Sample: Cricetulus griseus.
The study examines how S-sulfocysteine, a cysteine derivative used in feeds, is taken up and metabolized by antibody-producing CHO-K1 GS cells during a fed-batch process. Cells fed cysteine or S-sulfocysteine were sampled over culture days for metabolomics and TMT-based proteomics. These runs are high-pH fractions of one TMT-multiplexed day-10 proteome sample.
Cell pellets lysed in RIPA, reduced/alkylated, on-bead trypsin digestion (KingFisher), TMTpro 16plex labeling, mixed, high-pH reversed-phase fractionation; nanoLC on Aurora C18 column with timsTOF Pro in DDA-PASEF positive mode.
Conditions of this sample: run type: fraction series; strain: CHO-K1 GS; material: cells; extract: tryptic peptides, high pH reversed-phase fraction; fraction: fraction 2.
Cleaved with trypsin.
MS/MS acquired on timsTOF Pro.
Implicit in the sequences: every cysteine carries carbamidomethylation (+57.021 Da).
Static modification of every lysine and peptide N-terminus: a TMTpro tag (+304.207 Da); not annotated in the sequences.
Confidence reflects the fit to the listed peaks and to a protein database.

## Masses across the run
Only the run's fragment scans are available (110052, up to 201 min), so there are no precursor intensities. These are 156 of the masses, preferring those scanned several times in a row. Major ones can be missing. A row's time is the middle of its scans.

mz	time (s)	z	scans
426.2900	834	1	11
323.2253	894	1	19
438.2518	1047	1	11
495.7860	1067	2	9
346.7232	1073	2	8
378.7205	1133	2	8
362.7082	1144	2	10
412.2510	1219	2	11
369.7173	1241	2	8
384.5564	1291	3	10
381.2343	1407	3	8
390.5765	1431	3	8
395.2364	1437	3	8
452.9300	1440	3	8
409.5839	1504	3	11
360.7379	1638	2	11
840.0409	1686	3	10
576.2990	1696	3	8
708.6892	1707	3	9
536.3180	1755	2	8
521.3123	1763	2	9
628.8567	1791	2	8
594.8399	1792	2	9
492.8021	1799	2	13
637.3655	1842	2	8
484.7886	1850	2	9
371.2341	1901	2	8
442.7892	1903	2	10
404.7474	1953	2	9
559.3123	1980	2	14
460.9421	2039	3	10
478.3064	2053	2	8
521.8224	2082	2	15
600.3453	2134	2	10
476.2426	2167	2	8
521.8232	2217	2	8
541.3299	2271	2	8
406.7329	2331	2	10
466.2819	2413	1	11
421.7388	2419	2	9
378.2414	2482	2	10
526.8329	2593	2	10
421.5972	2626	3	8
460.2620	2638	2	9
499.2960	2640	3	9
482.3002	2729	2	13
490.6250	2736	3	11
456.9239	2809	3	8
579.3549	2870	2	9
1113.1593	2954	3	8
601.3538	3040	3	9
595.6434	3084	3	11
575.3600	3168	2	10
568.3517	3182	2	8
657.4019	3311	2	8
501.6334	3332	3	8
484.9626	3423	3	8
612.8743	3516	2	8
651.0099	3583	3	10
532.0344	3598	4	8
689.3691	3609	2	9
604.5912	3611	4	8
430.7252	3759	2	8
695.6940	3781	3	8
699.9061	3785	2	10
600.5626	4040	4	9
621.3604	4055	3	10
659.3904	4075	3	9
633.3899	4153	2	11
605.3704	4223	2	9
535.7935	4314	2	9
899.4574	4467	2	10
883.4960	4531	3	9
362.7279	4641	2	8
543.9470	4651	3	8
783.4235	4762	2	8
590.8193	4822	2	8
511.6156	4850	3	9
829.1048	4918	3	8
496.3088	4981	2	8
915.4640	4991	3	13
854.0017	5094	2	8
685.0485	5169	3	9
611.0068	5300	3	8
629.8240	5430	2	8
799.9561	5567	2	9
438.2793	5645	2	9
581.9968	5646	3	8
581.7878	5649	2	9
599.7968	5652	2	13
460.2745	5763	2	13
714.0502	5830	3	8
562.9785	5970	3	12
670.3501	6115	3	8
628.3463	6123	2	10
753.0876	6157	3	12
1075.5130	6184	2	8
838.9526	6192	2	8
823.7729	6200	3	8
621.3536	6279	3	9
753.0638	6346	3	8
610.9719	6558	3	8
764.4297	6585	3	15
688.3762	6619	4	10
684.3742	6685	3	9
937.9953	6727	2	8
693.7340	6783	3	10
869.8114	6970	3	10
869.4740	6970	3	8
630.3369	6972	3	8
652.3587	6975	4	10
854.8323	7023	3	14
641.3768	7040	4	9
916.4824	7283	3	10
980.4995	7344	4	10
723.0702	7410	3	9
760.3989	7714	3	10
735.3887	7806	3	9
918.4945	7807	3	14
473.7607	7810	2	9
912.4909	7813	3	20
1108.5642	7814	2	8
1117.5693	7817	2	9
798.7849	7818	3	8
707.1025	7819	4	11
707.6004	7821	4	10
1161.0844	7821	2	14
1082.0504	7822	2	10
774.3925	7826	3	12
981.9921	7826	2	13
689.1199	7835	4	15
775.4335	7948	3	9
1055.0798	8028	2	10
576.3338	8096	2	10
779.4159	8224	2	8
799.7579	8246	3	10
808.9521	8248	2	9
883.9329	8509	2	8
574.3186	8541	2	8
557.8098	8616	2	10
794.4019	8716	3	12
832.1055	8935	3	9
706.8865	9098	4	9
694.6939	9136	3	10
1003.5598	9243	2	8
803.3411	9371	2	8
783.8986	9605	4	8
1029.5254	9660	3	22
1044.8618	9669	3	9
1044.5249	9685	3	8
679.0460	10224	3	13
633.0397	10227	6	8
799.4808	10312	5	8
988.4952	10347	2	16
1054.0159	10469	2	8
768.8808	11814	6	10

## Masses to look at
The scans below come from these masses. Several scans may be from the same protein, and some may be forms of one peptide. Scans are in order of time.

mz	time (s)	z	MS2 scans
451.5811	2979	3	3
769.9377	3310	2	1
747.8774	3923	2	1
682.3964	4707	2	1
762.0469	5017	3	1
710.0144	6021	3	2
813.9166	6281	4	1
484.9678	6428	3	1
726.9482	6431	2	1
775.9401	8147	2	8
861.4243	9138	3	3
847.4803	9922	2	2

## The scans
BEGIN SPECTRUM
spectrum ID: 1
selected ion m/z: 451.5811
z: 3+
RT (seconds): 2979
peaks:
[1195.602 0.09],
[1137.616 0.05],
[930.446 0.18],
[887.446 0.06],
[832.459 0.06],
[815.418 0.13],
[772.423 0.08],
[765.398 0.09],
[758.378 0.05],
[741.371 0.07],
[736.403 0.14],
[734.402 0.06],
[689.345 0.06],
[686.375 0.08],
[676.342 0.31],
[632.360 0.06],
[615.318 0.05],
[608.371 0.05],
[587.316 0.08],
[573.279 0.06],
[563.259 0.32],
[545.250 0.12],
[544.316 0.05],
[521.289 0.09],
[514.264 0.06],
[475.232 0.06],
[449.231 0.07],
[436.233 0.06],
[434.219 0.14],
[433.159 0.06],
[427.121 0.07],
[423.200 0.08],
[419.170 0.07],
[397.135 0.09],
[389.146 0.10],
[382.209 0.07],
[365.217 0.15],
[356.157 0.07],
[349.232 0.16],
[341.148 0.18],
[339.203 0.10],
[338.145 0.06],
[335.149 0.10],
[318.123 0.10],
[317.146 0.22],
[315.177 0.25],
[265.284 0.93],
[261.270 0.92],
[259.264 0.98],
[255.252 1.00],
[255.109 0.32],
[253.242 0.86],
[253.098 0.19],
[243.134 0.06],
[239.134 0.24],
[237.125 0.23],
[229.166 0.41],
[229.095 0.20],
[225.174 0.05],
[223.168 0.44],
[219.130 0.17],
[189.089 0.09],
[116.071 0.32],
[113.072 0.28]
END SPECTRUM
Top candidate: TDRLEVCR, probability 90%
Source protein: Muscleblind-like protein 1 isoform X3 (Mbnl1, A0A9J7F0V1)
What each peak is:
318.123 y2-NH3
335.149 y2
339.203 b3²⁺
434.219 y3
521.289 b2
545.250 y4-H2O
563.259 y4
676.342 y5
815.418 y6-NH3
832.459 y6
930.446 y7-NH3

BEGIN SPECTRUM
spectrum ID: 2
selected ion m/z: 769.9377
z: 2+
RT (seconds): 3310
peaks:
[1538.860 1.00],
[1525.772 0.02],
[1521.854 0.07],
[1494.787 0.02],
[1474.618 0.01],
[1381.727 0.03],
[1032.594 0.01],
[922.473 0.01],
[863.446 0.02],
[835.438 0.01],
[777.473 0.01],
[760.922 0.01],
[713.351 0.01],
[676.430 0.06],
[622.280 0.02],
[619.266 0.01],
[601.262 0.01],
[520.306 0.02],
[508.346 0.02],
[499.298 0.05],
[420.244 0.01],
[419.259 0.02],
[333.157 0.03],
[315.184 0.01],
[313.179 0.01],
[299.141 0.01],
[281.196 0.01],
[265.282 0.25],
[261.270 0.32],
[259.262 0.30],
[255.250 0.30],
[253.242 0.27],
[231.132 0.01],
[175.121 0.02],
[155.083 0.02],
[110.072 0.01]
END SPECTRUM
Top candidate: DSPSATPAGK, probability 85%
Source protein: Chromatin assembly factor 1 subunit B (Chaf1b, A0A061I7A8)
What each peak is:
420.244 b1
508.346 y2
676.430 y4
760.922 parent-H2O²⁺
777.473 y5
863.446 b6
1032.594 y8
1538.860 parent

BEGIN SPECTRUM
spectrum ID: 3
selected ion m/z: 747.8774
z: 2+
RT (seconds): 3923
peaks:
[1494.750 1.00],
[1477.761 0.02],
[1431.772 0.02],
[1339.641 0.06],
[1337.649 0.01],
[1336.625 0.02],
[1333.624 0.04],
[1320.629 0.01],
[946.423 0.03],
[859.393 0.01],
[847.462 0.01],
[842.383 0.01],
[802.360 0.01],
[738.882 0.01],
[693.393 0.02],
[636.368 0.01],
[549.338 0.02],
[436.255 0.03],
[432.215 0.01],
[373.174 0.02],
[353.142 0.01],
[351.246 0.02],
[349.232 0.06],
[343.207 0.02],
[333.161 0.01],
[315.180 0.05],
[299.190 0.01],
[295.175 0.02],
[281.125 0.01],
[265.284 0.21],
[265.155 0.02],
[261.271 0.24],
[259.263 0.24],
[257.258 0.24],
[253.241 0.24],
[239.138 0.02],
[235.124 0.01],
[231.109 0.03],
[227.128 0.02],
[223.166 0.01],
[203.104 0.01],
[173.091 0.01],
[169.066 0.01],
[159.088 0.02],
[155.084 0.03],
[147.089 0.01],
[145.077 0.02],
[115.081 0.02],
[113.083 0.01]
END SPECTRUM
Top candidate: MLSGPGSEGEAR, probability 90%
Source protein: Chromatin assembly factor 1 subunit B (Chaf1b, A0A061I7A8)
What each peak is:
432.215 y4
436.255 b1
549.338 b2
636.368 b3
693.393 b4
738.882 parent-H2O²⁺
802.360 y8
847.462 b6
859.393 y9
946.423 y10
1320.629 b11
1494.750 parent

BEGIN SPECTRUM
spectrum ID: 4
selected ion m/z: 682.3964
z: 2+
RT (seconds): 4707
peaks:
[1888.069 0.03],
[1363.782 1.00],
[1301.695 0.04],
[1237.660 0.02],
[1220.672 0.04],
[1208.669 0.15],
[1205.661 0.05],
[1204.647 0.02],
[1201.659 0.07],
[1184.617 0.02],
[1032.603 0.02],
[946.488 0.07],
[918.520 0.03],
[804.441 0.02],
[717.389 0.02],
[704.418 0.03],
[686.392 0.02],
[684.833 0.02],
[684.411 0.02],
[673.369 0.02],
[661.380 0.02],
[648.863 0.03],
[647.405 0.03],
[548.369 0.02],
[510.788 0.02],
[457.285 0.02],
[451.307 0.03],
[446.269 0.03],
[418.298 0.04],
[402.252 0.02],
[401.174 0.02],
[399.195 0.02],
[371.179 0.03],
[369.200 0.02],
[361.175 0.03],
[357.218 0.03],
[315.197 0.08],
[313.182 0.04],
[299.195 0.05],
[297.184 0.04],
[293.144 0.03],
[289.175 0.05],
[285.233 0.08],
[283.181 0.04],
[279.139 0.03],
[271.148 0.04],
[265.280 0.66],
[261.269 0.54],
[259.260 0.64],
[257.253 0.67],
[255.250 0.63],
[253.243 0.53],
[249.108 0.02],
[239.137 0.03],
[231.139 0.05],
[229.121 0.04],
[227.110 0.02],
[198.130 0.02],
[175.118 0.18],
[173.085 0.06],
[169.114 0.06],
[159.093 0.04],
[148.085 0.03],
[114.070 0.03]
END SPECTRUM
Top candidate: LASAGVDTAVR, probability 90%
Source protein: Chromatin assembly factor 1 subunit B (Chaf1b, A0A061I7A8)
What each peak is:
175.118 y1
418.298 b1
446.269 y4
548.369 a3
647.405 b4
704.418 b5
717.389 y7
918.520 b7
946.488 y10
1363.782 parent

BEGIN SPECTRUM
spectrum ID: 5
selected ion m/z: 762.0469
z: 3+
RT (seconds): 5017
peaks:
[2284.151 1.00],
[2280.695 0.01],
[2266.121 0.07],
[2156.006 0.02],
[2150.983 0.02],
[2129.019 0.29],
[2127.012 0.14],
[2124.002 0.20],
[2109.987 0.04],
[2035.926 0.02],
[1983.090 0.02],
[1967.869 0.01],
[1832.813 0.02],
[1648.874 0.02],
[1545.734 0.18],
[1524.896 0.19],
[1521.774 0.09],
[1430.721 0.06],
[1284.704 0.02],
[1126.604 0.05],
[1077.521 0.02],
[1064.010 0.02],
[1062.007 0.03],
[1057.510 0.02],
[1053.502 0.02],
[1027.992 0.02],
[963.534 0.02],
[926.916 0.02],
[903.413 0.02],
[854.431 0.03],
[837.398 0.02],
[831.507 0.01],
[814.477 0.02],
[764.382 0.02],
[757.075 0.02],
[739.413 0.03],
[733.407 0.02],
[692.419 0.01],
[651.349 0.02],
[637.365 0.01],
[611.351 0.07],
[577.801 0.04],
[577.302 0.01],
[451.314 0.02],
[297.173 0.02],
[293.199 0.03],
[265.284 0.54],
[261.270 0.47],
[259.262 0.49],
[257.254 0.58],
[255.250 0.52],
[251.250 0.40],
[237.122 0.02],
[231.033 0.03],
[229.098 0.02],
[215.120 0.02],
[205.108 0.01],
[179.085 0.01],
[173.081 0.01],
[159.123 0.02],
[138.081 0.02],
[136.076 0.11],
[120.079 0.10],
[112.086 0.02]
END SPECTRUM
Top candidate: RIEQCYFEDQCK, probability 90%
Source protein: Metaxin-2 (A0A8C2M4R6)
What each peak is:
112.086 immonium R-NH3
120.079 immonium F
136.076 immonium Y
451.314 y1
577.801 b6²⁺
611.351 y2
739.413 y3
814.477 b4-NH3
831.507 b4
837.398 b10²⁺
854.431 y4
903.413 y11-H2O²⁺
1430.721 b8
1545.734 b9

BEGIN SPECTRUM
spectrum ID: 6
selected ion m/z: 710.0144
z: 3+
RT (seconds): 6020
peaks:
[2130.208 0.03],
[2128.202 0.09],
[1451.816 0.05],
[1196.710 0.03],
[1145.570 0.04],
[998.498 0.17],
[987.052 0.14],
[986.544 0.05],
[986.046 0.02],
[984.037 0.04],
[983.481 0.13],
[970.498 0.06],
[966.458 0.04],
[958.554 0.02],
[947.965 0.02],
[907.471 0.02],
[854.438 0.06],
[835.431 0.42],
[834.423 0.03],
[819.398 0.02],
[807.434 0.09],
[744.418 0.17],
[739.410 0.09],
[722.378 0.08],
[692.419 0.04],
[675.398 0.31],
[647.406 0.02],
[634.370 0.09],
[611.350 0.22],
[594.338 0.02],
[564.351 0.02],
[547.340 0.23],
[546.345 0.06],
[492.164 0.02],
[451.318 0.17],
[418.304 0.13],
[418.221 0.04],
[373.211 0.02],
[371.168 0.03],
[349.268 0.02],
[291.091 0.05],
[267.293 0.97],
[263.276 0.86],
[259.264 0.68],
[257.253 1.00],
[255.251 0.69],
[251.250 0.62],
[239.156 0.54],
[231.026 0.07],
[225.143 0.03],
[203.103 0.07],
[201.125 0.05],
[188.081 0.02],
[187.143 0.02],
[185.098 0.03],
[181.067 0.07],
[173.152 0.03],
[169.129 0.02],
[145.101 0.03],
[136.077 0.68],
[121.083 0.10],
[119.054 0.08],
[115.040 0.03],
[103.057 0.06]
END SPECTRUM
Compared with scan 5, this peptide measures about 156.10 Da lighter. Shared peaks include scan 5's y1, y2, y3 and y4. Moved by the same mass: scan 5's b4 to 675.398 (b3 here).
Top candidate: IEQCYFEDQCK, probability 99%
Source protein: Metaxin-2 (A0A8C2M4R6)
What each peak is:
136.077 immonium Y
418.304 b1
451.318 y1
547.340 b2
611.350 y2
647.406 a3
675.398 b3
722.378 y3-NH3
739.410 y3
807.434 a4
835.431 b4
854.438 y4
966.458 y5-NH3
970.498 a5
983.481 y5
998.498 b5
1145.570 b6

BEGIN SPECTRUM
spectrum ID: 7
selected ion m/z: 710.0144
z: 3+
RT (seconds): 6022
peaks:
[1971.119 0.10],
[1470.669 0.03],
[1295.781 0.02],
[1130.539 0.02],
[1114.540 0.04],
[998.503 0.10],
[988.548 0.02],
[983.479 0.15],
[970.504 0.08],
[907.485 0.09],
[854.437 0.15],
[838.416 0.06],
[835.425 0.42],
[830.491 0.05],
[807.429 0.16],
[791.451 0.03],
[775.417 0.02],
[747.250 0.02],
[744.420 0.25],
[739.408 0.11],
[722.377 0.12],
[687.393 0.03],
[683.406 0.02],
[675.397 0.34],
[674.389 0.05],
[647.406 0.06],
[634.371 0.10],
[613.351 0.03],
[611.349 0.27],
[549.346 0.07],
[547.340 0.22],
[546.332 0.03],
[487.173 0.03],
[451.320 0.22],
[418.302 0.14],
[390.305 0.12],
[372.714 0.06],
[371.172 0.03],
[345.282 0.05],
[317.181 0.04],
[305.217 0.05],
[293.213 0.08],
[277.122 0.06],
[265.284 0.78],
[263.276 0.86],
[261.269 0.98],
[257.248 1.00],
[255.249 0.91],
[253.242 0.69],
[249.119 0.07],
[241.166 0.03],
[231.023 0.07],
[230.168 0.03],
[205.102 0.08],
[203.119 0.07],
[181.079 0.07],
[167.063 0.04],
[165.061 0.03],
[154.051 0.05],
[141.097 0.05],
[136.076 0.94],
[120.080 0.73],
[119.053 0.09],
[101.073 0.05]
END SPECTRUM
The same precursor as scan 6 and at about the same time. The peaks in common include scan 6's b3, b4, b5, y1, y2, y3, y4 and y5.
Top candidate: IEQCYFEDQCK, probability 99%
Source protein: Metaxin-2 (A0A8C2M4R6)
What each peak is:
120.080 immonium F
136.076 immonium Y
390.305 a1
418.302 b1
451.320 y1
547.340 b2
611.349 y2
647.406 a3
675.397 b3
722.377 y3-NH3
739.408 y3
807.429 a4
835.425 b4
854.437 y4
983.479 y5
998.503 b5
1130.539 y6

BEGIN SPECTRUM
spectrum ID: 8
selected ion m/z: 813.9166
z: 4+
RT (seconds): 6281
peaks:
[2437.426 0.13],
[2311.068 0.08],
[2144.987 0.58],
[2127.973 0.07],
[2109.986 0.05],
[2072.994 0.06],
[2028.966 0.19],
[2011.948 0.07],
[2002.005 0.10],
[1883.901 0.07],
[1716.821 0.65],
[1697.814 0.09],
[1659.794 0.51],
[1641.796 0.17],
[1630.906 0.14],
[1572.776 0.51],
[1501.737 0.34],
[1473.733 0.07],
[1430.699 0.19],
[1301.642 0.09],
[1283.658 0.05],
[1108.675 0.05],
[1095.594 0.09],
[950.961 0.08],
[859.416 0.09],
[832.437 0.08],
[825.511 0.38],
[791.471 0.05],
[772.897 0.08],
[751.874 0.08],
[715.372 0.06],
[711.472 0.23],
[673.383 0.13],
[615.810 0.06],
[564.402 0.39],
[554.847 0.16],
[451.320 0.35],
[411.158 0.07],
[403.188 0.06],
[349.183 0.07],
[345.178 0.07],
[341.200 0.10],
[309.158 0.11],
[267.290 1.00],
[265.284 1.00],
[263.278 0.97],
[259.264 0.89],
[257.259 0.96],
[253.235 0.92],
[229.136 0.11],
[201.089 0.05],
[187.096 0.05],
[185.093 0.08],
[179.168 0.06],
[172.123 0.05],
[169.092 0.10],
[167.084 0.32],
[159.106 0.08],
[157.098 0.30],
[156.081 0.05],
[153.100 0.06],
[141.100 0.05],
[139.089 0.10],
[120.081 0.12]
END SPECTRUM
Top candidate: AGDARPCPTAEAASGPSEDPSVNFLK, probability 99%
Source protein: a variant or close relative of Large ribosomal subunit protein uL15 (H671_7g18222, A0A061I0Q8)
What each peak is:
120.081 immonium F
451.320 y1
554.847 y7²⁺
564.402 y2
615.810 b9²⁺
711.472 y3
825.511 y4
832.437 y13-NH3²⁺
950.961 b17²⁺
1108.675 y7
1283.658 b10-H2O
1301.642 b10
1430.699 b11
1473.733 a12
1501.737 b12
1572.776 b13
1641.796 b14-H2O
1659.794 b14
1716.821 b15
1883.901 b17-NH3
2011.948 b18-H2O
2127.973 b19-NH3
2144.987 b19
2311.068 b21-H2O

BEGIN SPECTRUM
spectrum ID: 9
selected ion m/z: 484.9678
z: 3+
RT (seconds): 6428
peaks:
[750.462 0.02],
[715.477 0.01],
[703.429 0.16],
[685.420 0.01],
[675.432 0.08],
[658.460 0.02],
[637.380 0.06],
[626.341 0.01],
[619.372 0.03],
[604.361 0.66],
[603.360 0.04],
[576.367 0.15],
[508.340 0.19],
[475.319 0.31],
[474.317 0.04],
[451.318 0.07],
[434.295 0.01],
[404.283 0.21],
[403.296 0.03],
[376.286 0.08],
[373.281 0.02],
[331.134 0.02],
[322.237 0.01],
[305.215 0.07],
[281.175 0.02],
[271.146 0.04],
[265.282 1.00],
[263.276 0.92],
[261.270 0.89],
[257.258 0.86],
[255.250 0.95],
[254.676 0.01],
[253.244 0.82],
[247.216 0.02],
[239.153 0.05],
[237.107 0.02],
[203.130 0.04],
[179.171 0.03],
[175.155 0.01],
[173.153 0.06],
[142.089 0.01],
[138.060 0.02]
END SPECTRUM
Top candidate: VAEVLEGK, probability 99%
Source protein: Alanyl-tRNA editing protein Aarsd1 (LOC100752322, G3HLZ7)
What each peak is:
254.676 y2²⁺
305.215 tag ion
376.286 a1
404.283 b1
434.295 y1-NH3
451.318 y1
475.319 b2
508.340 y2
576.367 a3
604.361 b3
619.372 y3-H2O
637.380 y3
675.432 a4
685.420 b4-H2O
703.429 b4
750.462 y4

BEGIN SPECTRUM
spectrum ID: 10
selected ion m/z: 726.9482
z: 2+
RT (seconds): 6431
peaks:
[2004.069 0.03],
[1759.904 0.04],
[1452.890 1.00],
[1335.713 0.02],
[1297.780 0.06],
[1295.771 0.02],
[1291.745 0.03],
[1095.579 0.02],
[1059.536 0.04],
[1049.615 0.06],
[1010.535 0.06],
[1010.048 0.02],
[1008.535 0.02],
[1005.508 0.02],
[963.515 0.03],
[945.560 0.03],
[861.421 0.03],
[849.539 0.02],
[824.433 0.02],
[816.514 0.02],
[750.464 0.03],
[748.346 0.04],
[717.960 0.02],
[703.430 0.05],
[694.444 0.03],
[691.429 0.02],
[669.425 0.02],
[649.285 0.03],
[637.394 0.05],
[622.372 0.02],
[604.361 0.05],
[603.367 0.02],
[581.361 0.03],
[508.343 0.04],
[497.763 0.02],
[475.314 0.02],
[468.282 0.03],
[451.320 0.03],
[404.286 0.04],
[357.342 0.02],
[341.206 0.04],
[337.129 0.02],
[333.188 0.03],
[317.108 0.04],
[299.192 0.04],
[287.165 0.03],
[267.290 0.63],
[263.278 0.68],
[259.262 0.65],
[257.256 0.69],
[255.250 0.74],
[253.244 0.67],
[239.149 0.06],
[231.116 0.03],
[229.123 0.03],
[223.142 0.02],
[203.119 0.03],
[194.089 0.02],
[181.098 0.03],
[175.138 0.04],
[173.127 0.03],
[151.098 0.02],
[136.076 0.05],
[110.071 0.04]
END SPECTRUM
The same neutral mass as scan 9, at another charge and at about the same time. Shared peaks include scan 9's b1, b2, b3, b4, y1, y2, y3 and y4.
Top candidate: VAEVLEGK, probability 90%
Source protein: Alanyl-tRNA editing protein Aarsd1 (LOC100752322, G3HLZ7)
What each peak is:
404.286 b1
451.320 y1
475.314 b2
508.343 y2
604.361 b3
637.394 y3
703.430 b4
750.464 y4
816.514 b5
849.539 y5
945.560 b6
1049.615 y7
1452.890 parent

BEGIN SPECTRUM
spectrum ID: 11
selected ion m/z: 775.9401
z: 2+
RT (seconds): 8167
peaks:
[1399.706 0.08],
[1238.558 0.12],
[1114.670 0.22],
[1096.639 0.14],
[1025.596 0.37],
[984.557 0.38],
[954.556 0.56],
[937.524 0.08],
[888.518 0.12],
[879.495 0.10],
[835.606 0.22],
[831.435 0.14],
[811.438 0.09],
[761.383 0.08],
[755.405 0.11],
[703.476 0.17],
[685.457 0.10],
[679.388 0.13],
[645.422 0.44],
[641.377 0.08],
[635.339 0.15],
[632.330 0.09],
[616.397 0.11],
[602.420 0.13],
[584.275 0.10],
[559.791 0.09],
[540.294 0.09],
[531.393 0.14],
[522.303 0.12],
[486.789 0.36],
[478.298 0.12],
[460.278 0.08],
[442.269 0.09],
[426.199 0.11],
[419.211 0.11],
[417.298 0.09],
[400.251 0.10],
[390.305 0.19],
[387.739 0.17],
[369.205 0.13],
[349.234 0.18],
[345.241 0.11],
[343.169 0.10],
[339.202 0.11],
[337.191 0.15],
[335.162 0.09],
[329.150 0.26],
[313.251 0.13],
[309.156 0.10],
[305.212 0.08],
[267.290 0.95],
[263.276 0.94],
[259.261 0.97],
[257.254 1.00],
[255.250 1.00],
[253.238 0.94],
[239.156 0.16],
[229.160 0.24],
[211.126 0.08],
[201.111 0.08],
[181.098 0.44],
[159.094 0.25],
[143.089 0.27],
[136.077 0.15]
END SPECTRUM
Top candidate: not identified

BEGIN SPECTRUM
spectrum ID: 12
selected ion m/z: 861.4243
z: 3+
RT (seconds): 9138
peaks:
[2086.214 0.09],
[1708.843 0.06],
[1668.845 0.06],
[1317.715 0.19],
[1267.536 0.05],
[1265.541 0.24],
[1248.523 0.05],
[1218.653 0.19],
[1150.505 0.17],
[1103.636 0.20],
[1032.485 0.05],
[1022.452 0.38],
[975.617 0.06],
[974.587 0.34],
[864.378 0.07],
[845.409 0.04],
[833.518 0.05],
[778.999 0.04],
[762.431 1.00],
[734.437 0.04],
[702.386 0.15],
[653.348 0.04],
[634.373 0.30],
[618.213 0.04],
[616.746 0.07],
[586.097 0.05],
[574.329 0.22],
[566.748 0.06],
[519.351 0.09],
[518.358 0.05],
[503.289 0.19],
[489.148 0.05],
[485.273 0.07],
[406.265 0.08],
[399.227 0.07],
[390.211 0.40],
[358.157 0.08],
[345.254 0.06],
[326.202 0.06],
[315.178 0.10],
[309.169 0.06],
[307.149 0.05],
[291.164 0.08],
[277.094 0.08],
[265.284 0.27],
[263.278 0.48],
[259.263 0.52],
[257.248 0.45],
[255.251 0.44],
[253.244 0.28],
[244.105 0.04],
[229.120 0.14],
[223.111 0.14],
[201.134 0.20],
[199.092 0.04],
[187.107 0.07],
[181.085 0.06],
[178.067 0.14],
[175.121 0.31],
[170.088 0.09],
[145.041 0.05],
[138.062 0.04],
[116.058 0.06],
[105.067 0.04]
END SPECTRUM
Top candidate: TLDQVLEDVDQCCQALSQR, probability 99%
Source protein: Metaxin-2 (A0A8C2M4R6)
What each peak is:
175.121 y1
229.120 internal LD
390.211 y3
406.265 b1
503.289 y4
519.351 b2
566.748 y9-H2O²⁺
574.329 y5
634.373 b3
702.386 y6
734.437 a4
762.431 b4
845.409 y7-NH3
974.587 b6
1022.452 y8
1103.636 b7
1150.505 y9
1218.653 b8
1248.523 y10-NH3
1265.541 y10
1317.715 b9

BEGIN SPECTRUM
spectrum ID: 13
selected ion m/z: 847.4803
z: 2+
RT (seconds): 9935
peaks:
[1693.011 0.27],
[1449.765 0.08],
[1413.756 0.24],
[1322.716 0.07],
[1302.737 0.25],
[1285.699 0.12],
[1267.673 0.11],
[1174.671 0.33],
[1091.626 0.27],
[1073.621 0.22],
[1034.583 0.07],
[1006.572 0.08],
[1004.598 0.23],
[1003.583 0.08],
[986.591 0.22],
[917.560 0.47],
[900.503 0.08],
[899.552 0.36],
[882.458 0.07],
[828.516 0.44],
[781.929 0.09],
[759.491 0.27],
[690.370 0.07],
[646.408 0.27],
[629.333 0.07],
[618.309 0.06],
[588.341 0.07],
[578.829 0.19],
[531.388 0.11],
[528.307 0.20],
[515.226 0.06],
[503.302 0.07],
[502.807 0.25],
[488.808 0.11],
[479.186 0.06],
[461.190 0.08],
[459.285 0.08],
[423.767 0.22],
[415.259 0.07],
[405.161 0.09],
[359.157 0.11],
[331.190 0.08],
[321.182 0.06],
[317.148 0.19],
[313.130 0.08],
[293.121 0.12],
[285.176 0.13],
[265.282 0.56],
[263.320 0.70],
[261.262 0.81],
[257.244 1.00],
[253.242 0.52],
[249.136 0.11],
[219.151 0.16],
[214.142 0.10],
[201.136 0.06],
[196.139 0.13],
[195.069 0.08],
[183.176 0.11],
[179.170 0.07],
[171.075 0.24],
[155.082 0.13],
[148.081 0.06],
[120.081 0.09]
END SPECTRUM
Top candidate: LLDISASSTEQIL, probability 99%
Source protein: Mitochondrial import inner membrane translocase subunit TIM44 (Timm44, A0A9J7FYF5)
What each peak is:
359.157 internal TEQ
405.161 internal SSTE
531.388 b2
646.408 b3
690.370 y6
759.491 b4
828.516 b5-H2O
899.552 b6-H2O
917.560 b6
986.591 b7-H2O
1004.598 b7
1073.621 b8-H2O
1091.626 b8
1174.671 b9-H2O
1449.765 b11

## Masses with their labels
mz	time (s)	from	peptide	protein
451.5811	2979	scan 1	TDRLEVCR	Mbnl1
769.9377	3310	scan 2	DSPSATPAGK	Chaf1b
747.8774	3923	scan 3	MLSGPGSEGEAR	Chaf1b
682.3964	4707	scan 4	LASAGVDTAVR	Chaf1b
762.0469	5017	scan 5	RIEQCYFEDQCK	Metaxin-2 (A0A8C2M4R6)
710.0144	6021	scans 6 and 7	IEQCYFEDQCK	Metaxin-2 (A0A8C2M4R6)
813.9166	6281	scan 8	AGDARPCPTAEAASGPSEDPSVNFLK	a variant or close relative of Large ribosomal subunit protein uL15 (A0A061I0Q8)
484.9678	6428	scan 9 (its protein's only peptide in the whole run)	VAEVLEGK	Alanyl-tRNA editing protein Aarsd1 (G3HLZ7) (rests on one peptide)
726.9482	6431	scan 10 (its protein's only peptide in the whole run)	VAEVLEGK	Alanyl-tRNA editing protein Aarsd1 (G3HLZ7) (rests on one peptide)
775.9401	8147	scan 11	unassigned	-
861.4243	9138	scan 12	TLDQVLEDVDQCCQALSQR	Metaxin-2 (A0A8C2M4R6)
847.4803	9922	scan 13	LLDISASSTEQIL	Timm44

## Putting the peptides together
- Scans 2, 3 and 4: 3 peptides of Chromatin assembly factor 1 subunit B (Chaf1b, A0A061I7A8). These scans cover residues 32-42, 212-223 and 455-464 of its 573 residues.
- Scans 5, 6, 7 and 12: 3 peptides of Metaxin-2 (A0A8C2M4R6). These scans cover residues 178-196 and 248-259 of its 263 residues.